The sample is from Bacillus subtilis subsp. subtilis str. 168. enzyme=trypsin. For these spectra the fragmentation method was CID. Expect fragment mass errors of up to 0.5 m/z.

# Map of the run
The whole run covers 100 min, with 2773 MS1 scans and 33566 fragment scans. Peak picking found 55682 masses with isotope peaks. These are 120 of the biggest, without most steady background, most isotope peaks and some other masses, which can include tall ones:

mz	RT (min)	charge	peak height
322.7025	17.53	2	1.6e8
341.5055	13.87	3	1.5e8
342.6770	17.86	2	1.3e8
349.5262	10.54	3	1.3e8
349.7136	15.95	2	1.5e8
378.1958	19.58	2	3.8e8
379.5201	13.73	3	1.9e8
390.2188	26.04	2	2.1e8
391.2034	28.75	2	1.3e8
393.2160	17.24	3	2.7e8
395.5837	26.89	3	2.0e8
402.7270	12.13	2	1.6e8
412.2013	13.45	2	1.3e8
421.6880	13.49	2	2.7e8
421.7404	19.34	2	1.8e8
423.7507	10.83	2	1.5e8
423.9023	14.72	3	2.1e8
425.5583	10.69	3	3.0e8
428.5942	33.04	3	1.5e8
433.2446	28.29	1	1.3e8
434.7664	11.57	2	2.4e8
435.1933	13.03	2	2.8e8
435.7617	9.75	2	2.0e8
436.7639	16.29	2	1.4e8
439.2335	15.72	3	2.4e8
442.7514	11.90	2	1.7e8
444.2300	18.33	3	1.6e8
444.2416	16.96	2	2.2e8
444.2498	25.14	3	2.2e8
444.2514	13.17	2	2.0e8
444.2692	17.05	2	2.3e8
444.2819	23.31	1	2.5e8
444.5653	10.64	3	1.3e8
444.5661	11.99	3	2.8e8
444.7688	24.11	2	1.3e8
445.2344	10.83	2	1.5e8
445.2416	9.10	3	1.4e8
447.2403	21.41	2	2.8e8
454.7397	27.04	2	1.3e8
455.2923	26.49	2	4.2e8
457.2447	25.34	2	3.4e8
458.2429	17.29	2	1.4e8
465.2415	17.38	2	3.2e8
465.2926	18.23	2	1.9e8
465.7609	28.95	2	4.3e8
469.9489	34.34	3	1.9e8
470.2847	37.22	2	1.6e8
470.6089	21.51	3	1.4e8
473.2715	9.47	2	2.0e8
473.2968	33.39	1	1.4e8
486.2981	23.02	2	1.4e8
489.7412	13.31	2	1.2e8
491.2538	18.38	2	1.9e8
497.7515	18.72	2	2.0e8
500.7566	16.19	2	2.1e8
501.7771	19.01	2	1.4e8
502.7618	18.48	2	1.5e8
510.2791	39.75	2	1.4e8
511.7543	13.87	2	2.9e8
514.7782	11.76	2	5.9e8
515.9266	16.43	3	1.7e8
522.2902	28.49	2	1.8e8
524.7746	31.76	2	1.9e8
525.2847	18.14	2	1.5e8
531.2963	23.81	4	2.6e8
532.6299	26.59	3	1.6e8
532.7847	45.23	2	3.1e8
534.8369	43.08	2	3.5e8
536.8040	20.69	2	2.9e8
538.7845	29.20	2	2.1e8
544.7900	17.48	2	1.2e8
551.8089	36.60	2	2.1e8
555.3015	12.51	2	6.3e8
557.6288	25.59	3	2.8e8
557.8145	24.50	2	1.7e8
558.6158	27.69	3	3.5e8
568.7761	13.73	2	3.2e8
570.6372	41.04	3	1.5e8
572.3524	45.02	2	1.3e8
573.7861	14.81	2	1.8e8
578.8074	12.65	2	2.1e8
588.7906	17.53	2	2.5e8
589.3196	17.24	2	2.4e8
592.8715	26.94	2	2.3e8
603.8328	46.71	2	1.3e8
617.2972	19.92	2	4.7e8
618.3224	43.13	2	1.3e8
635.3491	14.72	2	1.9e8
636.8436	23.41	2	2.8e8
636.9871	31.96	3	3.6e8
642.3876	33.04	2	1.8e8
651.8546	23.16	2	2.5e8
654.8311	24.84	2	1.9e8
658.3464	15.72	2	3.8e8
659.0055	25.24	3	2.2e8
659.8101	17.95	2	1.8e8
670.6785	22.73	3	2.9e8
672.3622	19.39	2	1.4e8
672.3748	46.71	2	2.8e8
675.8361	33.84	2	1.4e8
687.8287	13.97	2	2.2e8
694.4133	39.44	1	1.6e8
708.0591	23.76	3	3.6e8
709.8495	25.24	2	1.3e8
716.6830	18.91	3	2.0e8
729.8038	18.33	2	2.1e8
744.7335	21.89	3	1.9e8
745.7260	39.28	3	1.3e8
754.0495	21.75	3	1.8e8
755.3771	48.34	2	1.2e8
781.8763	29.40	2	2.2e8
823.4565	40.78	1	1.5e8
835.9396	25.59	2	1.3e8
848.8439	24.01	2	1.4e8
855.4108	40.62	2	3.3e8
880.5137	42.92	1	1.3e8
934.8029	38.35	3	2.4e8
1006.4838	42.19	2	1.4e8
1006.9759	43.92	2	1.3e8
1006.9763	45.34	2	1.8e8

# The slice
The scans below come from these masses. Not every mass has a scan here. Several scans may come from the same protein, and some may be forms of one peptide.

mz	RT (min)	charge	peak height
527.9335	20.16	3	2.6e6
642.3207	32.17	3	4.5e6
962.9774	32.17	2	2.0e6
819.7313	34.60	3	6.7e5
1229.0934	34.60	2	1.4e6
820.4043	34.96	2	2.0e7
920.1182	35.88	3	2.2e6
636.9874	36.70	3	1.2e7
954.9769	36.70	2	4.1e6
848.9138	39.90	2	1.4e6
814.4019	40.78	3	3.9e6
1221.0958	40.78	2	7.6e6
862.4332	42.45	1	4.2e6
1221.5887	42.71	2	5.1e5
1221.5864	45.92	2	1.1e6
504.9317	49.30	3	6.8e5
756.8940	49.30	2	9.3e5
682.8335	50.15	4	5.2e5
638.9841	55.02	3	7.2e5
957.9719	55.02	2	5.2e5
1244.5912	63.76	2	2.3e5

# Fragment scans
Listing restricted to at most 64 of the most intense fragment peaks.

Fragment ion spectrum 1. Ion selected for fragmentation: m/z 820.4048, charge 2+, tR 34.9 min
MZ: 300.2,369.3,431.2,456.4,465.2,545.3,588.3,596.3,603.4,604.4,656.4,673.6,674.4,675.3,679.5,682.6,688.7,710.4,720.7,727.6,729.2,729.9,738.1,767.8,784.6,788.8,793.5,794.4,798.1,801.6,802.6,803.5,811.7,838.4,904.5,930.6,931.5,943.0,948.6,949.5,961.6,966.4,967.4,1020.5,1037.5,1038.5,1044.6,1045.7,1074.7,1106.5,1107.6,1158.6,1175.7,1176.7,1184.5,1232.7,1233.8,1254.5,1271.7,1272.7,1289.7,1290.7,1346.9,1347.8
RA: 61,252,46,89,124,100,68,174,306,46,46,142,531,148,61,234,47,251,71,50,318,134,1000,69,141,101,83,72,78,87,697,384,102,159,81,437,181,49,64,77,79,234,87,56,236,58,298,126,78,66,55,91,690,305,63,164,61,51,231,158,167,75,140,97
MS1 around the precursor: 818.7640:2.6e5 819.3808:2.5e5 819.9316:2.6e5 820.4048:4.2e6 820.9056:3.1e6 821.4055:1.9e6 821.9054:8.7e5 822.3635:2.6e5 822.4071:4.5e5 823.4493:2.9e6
Peak assignments:
ion	m/z
y5	465.2
y6	596.3
y7	710.4
y8	838.4
y9	966.4
y10	1037.5
y11	1184.5
b3	369.3
b4	456.4
b5	603.4
b6	674.4
b7	802.6
b8	930.6
b9	1044.6
b10	1175.7
b10^2	588.3
b11	1232.7
b12	1289.7
b14^2	738.1
y9-NH3	949.5
y10-NH3	1020.5
y12-NH3	1254.5
b6-H2O	656.4
b10-NH3	1158.6
b12-H2O or y12	1271.7
prec-H2O^2	811.7
b5+i	604.4
b6+i	675.3
b7+i	803.5
b8+i	931.5
y9+i	967.4
y10+i	1038.5
b9+i	1045.7
b10+i	1176.7
b11+i	1233.8
b12+i	1290.7
Candidate: RLVSFAQQNMGGGQF
Match confidence: almost certain
From: Small, acid-soluble spore protein A (sspA, P04831)

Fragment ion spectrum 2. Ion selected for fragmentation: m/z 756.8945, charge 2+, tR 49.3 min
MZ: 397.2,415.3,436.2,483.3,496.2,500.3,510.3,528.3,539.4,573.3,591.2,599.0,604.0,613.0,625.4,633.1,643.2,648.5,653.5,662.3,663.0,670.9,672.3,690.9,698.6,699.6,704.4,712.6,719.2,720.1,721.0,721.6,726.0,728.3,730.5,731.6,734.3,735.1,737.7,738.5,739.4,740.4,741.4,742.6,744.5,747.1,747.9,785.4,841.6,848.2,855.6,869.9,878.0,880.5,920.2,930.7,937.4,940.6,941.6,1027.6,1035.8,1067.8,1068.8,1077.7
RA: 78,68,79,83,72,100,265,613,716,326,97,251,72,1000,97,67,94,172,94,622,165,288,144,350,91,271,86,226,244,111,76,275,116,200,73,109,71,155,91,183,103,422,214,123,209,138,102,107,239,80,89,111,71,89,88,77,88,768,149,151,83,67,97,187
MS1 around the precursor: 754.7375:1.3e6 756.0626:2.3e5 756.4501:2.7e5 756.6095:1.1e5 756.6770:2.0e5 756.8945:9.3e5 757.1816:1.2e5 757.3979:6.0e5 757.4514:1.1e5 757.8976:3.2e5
Peak assignments:
ion	m/z
y5	436.2
y6	573.3
y7	672.3
y8	785.4
y10	1027.6
y13^2	699.6
b6	728.3
b7	841.6
b8	940.6
b9	1077.7
b9^2	539.4
b10^2	613.0
b11^2	662.3
b12^2	690.9
prec-H2O^2	747.9
b8+i	941.6
Candidate: DRDVIEIVHFVGGG
Match confidence: almost certain
From: Sulfur carrier protein ThiS (thiS, O31617)

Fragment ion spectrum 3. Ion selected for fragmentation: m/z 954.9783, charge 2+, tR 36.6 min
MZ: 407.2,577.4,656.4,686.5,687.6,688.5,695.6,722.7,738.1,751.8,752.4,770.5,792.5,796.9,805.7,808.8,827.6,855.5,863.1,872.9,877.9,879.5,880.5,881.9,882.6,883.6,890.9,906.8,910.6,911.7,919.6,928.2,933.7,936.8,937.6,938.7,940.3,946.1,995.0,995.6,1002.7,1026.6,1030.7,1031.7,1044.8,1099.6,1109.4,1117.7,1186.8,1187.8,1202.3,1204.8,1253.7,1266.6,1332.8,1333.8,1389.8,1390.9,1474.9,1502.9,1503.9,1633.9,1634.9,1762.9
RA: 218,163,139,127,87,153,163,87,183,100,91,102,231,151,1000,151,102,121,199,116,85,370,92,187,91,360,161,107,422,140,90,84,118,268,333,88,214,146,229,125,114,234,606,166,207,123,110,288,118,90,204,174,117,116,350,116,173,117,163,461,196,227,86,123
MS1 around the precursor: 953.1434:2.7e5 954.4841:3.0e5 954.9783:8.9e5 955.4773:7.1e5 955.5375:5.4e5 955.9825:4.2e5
Peak assignments:
ion	m/z
y3	407.2
y5	577.4
y7	792.5
y8	879.5
y9	1026.6
y11	1253.7
y14^2	805.7
y15^2	863.1
y16^2	906.8
b6	656.4
b7	770.5
b8	883.6
b9	1030.7
b10	1117.7
b11	1204.8
b12	1332.8
b13	1389.8
b13^2	695.6
b14	1502.9
b15	1633.9
b16	1762.9
y6-NH3	688.5
b7-H2O	752.4
b10-H2O	1099.6
b11-H2O	1186.8
a8	855.5
a9	1002.7
a14	1474.9
prec-H2O^2	946.1
y8+i	880.5
b9+i	1031.7
b11-H2O+i	1187.8
b12+i	1333.8
b13+i	1390.9
b14+i	1503.9
b15+i	1634.9
Candidate: PSDTVRNLFSSQGIMEK
Match confidence: almost certain
From: Small ribosomal subunit protein bS16 (rpsP, P21474)

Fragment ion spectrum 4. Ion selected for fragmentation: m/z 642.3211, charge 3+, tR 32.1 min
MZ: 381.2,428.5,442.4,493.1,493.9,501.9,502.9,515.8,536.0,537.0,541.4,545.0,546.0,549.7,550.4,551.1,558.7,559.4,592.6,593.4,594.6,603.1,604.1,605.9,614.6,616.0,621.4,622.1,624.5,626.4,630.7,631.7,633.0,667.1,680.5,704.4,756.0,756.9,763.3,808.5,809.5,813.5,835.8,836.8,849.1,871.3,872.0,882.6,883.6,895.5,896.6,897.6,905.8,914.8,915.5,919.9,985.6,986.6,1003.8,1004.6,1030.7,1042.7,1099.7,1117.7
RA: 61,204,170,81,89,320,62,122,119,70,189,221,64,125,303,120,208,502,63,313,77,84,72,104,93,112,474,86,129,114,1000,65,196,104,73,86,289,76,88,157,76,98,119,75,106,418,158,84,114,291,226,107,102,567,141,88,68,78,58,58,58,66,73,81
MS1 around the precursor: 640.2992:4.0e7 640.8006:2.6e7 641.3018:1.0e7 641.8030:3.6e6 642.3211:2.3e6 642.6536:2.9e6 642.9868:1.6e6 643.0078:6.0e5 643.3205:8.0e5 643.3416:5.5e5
Relative to scan 3, this peptide measures about 16.00 Da heavier. Recurring here: scan 3's b8, b9 and b10. Shifted by that mass, divided by the ion's charge: that scan's y5 to 593.4, y7 to 808.5, y8 to 895.5, y9 to 1042.7, y14^2 to 813.5.
Peak assignments:
ion	m/z
y5	593.4
y7	808.5
y8	895.5
y9	1042.7
y13^2	763.3
y14^2	813.5
y15^2	871.3
y16^2	914.8
b8	883.6
b8^2	442.4
b9	1030.7
b9^2	515.8
b10	1117.7
b10^2	559.4
b11^2	603.1
b12^2	667.1
b10-H2O	1099.7
b10-H2O^2	550.4
y6-NH3 or y12-H2O^2	704.4
y5+i	594.6
y7+i	809.5
Candidate: PSDTVRNLFSSQGIM[Oxidation]EK
Match confidence: almost certain
From: Small ribosomal subunit protein bS16 (rpsP, P21474)

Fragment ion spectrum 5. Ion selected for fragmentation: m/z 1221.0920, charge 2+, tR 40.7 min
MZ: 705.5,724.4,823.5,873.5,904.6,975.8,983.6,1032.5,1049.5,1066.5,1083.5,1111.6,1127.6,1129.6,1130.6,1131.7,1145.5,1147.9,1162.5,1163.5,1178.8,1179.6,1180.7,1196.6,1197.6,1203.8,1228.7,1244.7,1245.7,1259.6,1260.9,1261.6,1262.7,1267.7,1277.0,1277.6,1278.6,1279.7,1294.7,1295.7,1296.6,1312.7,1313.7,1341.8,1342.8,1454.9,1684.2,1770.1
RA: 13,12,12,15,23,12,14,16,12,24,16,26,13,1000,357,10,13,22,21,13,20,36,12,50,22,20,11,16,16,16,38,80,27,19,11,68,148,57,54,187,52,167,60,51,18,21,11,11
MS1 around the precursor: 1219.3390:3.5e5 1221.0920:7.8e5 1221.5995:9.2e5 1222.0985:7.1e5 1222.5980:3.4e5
Peak assignments:
ion	m/z
y8	904.6
y10	1032.5
y11	1129.6
y13	1341.8
y14	1454.9
b13	1312.7
y11-H2O	1111.6
b12-NH3	1196.6
b13-H2O	1294.7
b13-NH3	1295.7
y11+i	1130.6
b12-NH3+i	1197.6
b13-NH3+i	1296.6
b13+i	1313.7
y13+i	1342.8
Candidate: ANNNSGNSNNLLVPGAAQAIDQMK
Match confidence: highly likely
From: Small, acid-soluble spore protein A (sspA, P04831)

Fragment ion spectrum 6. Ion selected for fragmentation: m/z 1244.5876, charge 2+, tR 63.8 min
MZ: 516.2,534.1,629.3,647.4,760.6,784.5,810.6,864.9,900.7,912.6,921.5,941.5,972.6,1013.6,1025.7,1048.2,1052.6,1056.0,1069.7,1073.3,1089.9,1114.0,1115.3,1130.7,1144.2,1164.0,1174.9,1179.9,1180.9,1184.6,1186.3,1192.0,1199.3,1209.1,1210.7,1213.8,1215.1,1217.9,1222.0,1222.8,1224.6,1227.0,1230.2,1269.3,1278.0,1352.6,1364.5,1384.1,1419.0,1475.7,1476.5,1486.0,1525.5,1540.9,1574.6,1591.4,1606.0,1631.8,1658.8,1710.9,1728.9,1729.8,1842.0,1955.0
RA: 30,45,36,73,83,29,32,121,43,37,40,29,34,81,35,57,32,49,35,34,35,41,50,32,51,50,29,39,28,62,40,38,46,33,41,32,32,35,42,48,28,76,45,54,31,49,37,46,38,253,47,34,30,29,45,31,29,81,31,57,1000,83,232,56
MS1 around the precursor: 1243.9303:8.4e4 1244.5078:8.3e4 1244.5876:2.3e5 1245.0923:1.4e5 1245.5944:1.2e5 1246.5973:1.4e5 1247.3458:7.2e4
Peak assignments:
ion	m/z
y7	810.6
y8	941.5
y11	1184.6
y14	1475.7
y16	1631.8
y17	1728.9
y17^2	864.9
y18	1842.0
y18^2	921.5
y19	1955.0
b5	534.1
b6	647.4
b7	760.6
b10	1013.6
y17-H2O	1710.9
b5-H2O	516.2
b11-H2O	1052.6
y17+i	1729.8
Candidate: EADAFILPGVGSFGDAMDNLGYTK
Match confidence: almost certain
From: Imidazole glycerol phosphate synthase subunit HisH (hisH, O34565)

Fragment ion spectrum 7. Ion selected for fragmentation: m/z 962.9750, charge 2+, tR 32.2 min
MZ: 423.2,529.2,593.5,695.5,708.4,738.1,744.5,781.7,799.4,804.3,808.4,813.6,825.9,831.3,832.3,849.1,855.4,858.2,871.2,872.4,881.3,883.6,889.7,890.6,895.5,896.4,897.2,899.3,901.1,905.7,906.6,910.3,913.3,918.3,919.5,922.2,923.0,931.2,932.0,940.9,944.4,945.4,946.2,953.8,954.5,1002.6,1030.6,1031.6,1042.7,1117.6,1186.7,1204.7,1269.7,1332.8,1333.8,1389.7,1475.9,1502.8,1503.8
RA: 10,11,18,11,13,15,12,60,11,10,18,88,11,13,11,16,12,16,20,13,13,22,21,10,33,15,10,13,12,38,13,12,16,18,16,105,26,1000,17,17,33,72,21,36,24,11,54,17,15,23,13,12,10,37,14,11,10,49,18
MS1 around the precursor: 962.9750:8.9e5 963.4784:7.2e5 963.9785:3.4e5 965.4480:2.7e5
The same neutral mass as scan 4, at another charge and at about the same time. Recurring here: scan 4's b8, b9, b10, y8, y14^2 and y15^2.
Peak assignments:
ion	m/z
y8	895.5
y14^2	813.6
y15^2	871.2
b8	883.6
b9	1030.6
b10	1117.6
b12	1332.8
b14	1502.8
y16-H2O^2	905.7
y8+i	896.4
b9+i	1031.6
b12+i	1333.8
b14+i	1503.8
Candidate: PSDTVRNLFSSQGIM[Oxidation]EK
Match confidence: almost certain
From: Small ribosomal subunit protein bS16 (rpsP, P21474)

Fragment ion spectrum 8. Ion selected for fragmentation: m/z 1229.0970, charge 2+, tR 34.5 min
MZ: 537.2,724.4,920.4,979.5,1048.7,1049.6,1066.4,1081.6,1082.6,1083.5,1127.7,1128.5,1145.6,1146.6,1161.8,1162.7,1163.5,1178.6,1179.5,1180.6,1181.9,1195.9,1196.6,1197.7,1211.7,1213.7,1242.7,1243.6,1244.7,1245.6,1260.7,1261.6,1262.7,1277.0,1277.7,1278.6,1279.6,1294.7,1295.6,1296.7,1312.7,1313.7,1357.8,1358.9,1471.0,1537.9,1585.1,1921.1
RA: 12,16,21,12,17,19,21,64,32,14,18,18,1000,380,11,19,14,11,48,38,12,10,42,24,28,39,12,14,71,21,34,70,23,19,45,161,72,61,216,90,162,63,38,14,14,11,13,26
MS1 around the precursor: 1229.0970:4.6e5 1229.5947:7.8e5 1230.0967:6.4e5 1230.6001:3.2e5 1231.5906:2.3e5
Relative to scan 5, the neutral mass is about 16.01 Da heavier. Shared peaks include scan 5's b13. Shifted by that mass: scan 5's y8 to 920.4, y11 to 1145.6, y13 to 1357.8.
Peak assignments:
ion	m/z
y4	537.2
y8	920.4
y11	1145.6
y12	1244.7
y13	1357.8
b12	1213.7
b13	1312.7
b16	1537.9
b20	1921.1
b12-NH3	1196.6
b13-H2O	1294.7
b13-NH3	1295.6
y11+i	1146.6
b12-NH3+i	1197.7
y12+i	1245.6
b13-NH3+i	1296.7
b13+i	1313.7
y13+i	1358.9
Candidate: ANNNSGNSNNLLVPGAAQAIDQM[Oxidation]K
Match confidence: highly likely
From: Small, acid-soluble spore protein A (sspA, P04831)

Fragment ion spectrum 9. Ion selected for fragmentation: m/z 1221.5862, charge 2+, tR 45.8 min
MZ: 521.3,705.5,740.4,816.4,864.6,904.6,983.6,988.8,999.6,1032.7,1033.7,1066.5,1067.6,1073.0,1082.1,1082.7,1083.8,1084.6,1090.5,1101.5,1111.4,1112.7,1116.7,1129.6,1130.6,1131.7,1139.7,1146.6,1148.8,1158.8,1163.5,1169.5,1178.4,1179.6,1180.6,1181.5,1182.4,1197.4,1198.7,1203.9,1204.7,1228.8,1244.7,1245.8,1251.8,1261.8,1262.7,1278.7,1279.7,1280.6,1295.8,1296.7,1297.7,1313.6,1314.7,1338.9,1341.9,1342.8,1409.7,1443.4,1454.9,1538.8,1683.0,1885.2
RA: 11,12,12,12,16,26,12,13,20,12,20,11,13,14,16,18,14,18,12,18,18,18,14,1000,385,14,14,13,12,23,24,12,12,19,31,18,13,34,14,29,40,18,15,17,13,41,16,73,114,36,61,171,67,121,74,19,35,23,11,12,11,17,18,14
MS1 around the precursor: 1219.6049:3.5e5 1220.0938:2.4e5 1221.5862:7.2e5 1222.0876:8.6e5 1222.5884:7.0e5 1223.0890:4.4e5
Peak assignments:
ion	m/z
y8	904.6
y11	1129.6
y13	1341.9
b13	1313.6
b12-NH3	1197.4
b13-H2O	1295.8
b13-NH3	1296.7
y11+i	1130.6
b13-NH3+i	1297.7
b13+i	1314.7
y13+i	1342.8
Candidate: ANNNSGN[Deamidated]SNNLLVPGAAQAIDQMK
Match confidence: less likely
Next best: ANNN[Deamidated]SGNSNNLLVPGAAQAIDQMK [less likely]; AN[Deamidated]NNSGNSNNLLVPGAAQAIDQMK [less likely]; ANN[Deamidated]NSGNSNNLLVPGAAQAIDQMK [less likely]
From: Small, acid-soluble spore protein A (sspA, P04831), if the peptide is right

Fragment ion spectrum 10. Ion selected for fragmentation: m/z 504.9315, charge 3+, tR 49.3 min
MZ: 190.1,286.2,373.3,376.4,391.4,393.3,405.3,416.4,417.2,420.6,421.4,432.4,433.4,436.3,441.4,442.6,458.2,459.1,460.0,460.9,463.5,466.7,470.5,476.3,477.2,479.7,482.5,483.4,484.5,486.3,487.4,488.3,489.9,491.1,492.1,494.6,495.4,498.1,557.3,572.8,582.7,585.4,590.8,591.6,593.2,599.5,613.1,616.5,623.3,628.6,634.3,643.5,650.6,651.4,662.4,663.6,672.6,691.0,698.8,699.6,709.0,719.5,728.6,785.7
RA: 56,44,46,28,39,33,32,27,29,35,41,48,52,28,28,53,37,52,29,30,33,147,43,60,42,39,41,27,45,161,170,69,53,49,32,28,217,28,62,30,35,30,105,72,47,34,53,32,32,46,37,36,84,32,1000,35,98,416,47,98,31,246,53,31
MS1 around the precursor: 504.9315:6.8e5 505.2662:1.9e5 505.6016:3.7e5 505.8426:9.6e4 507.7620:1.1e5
Same neutral mass as scan 2, in a different charge state and at about the same time. The peaks in common include that scan's b6, b11^2, b12^2, y5, y7, y8 and y13^2.
Peak assignments:
ion	m/z
y3	190.1
y5	436.3
y7	672.6
y8	785.7
y13^2	699.6
y13^3	466.7
b4	486.3
b5	599.5
b6	728.6
b11^2	662.4
b12^2	691.0
b13^2	719.5
Candidate: DRDVIEIVHFVGGG
Match confidence: almost certain
From: Sulfur carrier protein ThiS (thiS, O31617)

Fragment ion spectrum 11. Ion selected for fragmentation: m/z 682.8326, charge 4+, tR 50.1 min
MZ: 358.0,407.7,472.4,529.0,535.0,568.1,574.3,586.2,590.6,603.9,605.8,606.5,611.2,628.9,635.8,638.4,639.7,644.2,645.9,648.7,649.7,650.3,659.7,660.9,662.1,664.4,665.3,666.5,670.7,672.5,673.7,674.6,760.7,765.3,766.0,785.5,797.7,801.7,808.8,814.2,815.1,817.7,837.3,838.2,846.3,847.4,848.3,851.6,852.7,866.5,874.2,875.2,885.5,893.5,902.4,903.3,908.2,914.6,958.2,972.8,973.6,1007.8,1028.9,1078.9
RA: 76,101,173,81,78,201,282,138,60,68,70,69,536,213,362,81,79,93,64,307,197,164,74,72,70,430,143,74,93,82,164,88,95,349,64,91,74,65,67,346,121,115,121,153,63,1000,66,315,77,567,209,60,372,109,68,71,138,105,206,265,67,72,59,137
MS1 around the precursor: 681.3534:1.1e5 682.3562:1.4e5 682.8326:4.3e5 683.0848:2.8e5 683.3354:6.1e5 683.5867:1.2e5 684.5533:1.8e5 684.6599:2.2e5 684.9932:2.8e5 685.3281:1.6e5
Peak assignments:
ion	m/z
y7	672.5
y8	785.5
y9	914.6
y15^2	837.3
y16^2	893.5
y17^2	958.2
y18^2	1007.8
b4	586.2
b6^2	407.7
b7^2	472.4
b8^2	529.0
b13^2	851.6
b14^2	908.2
b15^2	972.8
b15^3	648.7
b16^2	1028.9
b17^2	1078.9
b18^3	765.3
b20^3	847.4
b21^3	866.5
b22^3	885.5
b6 or b19^3	814.2
Candidate: ERYHEVELC[Carbamidomethyl]DRDVIEIVHFVGGG
Match confidence: almost certain
From: Sulfur carrier protein ThiS (thiS, O31617)

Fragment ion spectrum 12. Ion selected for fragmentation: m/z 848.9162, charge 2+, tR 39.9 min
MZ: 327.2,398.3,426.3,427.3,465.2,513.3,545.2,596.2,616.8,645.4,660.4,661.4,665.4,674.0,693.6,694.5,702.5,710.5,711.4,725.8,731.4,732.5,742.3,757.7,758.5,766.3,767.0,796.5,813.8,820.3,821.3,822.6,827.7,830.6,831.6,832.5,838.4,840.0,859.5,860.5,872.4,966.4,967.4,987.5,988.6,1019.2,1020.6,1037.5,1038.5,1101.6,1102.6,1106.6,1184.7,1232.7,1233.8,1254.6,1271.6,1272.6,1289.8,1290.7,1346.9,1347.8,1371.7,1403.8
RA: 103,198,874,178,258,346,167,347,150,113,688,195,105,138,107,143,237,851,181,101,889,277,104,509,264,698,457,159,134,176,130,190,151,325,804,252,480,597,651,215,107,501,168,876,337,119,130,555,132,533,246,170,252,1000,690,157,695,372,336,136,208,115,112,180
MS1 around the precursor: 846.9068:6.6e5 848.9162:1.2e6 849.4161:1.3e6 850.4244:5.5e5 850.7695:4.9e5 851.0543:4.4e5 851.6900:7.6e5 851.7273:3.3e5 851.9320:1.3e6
Relative to scan 1, the neutral mass is about 57.02 Da heavier. Shared peaks include that scan's y5, y6, y7, y8, y9, y10 and y11. Moved by the same mass: scan 1's b3 to 426.3, b4 to 513.3, b5 to 660.4, b6 to 731.4, b7 to 859.5.
Peak assignments:
ion	m/z
y5	465.2
y6	596.2
y7	710.5
y8	838.4
y9	966.4
y10	1037.5
y11	1184.7
y12	1271.6
b2	327.2
b3	426.3
b4	513.3
b5	660.4
b6	731.4
b7	859.5
b8	987.5
b9	1101.6
b10	1232.7
b11	1289.8
b11^2	645.4
b12^2	674.0
b13	1403.8
b13^2	702.5
y8-H2O	820.3
y12-NH3	1254.6
a3	398.3
prec-H2O^2	840.0
b3+i	427.3
b5+i	661.4
y7+i	711.4
b6+i	732.5
b7+i	860.5
y9+i	967.4
b8+i	988.6
y10+i	1038.5
b9+i	1102.6
b10+i	1233.8
y12+i	1272.6
b11+i	1290.7
Candidate: [Carbamidomethyl]-RLVSFAQQNMGGGQF
Match confidence: more likely than not
From: Small, acid-soluble spore protein A (sspA, P04831), if the peptide is right

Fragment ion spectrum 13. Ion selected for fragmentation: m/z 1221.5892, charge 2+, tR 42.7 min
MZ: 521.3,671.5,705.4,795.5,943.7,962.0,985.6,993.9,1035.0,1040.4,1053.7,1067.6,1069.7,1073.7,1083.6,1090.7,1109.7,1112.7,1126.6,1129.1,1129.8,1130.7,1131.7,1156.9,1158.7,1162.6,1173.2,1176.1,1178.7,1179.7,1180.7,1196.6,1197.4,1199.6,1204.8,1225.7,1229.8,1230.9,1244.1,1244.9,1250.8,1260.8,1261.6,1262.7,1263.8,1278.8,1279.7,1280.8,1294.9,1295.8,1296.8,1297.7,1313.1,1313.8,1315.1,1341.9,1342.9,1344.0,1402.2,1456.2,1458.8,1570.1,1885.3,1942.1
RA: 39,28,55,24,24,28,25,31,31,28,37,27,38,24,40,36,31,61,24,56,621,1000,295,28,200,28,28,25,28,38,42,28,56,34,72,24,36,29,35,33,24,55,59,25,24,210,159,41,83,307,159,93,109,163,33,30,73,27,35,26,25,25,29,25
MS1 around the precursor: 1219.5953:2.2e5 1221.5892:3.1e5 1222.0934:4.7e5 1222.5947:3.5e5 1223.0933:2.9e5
Peak assignments:
ion	m/z
y4	521.3
y6	705.4
y11	1130.7
y12	1229.8
y13	1342.9
y15	1570.1
y19	1942.1
b13	1313.1
y11-H2O	1112.7
b11-NH3	1083.6
b12-NH3	1196.6
b13-H2O	1294.9
b13-NH3	1295.8
y11+i	1131.7
y12+i	1230.9
b13-NH3+i	1296.8
y13+i	1344.0
Candidate: ANNNSGNSNNLLVPGAAQ[Deamidated]AIDQMK
Match confidence: less likely
Next best: ANNNSGNSNN[Deamidated]LLVPGAAQAIDQMK [less likely]; ANNNSGNSN[Deamidated]NLLVPGAAQAIDQMK [less likely]; ANNNSGN[Deamidated]SNNLLVPGAAQAIDQMK [less likely]
From: Small, acid-soluble spore protein A (sspA, P04831), if the peptide is right

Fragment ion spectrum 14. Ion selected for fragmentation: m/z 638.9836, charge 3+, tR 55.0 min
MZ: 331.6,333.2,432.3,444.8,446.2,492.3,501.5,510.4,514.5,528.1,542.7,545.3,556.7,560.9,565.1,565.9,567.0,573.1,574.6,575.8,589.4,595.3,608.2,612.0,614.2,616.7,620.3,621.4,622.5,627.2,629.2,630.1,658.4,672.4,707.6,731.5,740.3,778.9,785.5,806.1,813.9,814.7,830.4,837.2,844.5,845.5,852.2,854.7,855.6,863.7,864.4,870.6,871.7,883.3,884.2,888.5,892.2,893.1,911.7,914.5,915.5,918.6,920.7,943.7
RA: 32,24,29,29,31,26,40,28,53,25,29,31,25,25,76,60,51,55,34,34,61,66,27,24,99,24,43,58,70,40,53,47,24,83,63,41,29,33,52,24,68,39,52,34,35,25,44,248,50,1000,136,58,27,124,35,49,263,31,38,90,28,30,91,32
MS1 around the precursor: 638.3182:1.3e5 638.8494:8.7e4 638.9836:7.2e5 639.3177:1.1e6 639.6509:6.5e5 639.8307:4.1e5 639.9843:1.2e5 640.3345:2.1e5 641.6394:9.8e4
Relative to scan 2, the neutral mass is about 402.15 Da heavier. Recurring here: that scan's y7 and y8. Moved by the same mass, divided by the ion's charge: that scan's b11^2 to 863.7 (b14^2 here), b12^2 to 892.2 (b15^2 here).
Peak assignments:
ion	m/z
y7	672.4
y8	785.5
y9	914.5
b7	888.5
b14^2	863.7
b15^2	892.2
b16^2	920.7
b14-H2O^2	854.7
b16^3 or b10-NH3^2	614.2
y9+i	915.5
Candidate: ELC[Carbamidomethyl]DRDVIEIVHFVGGG
Match confidence: almost certain
From: Sulfur carrier protein ThiS (thiS, O31617)

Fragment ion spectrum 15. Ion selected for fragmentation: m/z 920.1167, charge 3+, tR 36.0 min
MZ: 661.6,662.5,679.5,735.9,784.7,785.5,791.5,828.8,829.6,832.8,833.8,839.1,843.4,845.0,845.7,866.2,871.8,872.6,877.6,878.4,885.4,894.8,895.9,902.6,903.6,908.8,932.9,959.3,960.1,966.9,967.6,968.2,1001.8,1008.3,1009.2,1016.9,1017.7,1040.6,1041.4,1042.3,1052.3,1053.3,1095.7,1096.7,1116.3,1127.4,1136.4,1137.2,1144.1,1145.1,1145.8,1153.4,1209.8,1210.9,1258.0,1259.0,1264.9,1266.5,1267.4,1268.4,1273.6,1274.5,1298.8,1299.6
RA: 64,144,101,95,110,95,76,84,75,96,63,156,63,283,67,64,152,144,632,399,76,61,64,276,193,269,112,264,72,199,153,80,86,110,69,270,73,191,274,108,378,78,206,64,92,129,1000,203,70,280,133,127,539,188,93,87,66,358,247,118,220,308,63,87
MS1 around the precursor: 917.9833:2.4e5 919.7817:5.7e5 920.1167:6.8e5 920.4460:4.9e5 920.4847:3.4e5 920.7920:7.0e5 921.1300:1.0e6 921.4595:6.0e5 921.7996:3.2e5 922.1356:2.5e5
Peak assignments:
ion	m/z
y14^2	785.5
y18^2	1001.8
y19^2	1052.3
y20^2	1095.7
y21^2	1153.4
y22^2	1209.8
y23^2	1266.5
y23^3	845.0
y21-H2O^2	1144.1
Candidate: LILNDSTN[Deamidated]TESGYVSNQTRTDLMGK
Match confidence: about even
Next best: LILNDSTNTESGYVSNQ[Deamidated]TRTDLMGK [less likely]; LILNDSTNTESGYVSN[Deamidated]QTRTDLMGK [less likely]; LILNDSTNTESGYVSNQTRTDLMGK via the M+1 peak [less likely]
From: Membrane protein NfeD1b (nfeD1, P54465), if the peptide is right

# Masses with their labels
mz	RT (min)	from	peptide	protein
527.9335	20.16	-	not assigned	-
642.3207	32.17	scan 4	PSDTVRNLFSSQGIM[Oxidation]EK	rpsP
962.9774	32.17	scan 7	PSDTVRNLFSSQGIM[Oxidation]EK	rpsP
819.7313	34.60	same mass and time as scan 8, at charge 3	ANNNSGNSNNLLVPGAAQAIDQM[Oxidation]K	sspA
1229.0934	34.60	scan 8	ANNNSGNSNNLLVPGAAQAIDQM[Oxidation]K	sspA
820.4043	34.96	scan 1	RLVSFAQQNMGGGQF	sspA
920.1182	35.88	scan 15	LILNDSTN[Deamidated]TESGYVSNQTRTDLMGK (uncertain)	nfeD1, if the peptide is right
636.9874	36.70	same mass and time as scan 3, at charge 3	PSDTVRNLFSSQGIMEK	rpsP
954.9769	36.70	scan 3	PSDTVRNLFSSQGIMEK	rpsP
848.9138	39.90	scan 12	[Carbamidomethyl]-RLVSFAQQNMGGGQF (uncertain)	sspA, if the peptide is right
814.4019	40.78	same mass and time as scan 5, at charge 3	ANNNSGNSNNLLVPGAAQAIDQMK	sspA
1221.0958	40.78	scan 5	ANNNSGNSNNLLVPGAAQAIDQMK	sspA
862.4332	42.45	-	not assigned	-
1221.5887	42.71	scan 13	ANNNSGNSNNLLVPGAAQ[Deamidated]AIDQMK (only a guess)	sspA, if the peptide is right
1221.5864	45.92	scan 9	ANNNSGN[Deamidated]SNNLLVPGAAQAIDQMK (only a guess)	sspA, if the peptide is right
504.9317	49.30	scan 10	DRDVIEIVHFVGGG	thiS
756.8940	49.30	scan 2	DRDVIEIVHFVGGG	thiS
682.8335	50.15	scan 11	ERYHEVELC[Carbamidomethyl]DRDVIEIVHFVGGG	thiS
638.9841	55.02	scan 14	ELC[Carbamidomethyl]DRDVIEIVHFVGGG	thiS
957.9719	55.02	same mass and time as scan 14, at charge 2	ELC[Carbamidomethyl]DRDVIEIVHFVGGG	thiS
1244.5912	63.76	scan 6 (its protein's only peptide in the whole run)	EADAFILPGVGSFGDAMDNLGYTK	hisH (rests on one peptide)

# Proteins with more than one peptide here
- Scans 1, 5 and 8: 2 peptides of Small, acid-soluble spore protein A (sspA, P04831). These scans cover residues 2-25 and 55-69 of its 69 residues. Scans 9, 12 and 13 may belong here too.
- Scans 2, 10, 11 and 14: 3 peptides of Sulfur carrier protein ThiS (thiS, O31617). These scans cover residues 44-66 of its 66 residues.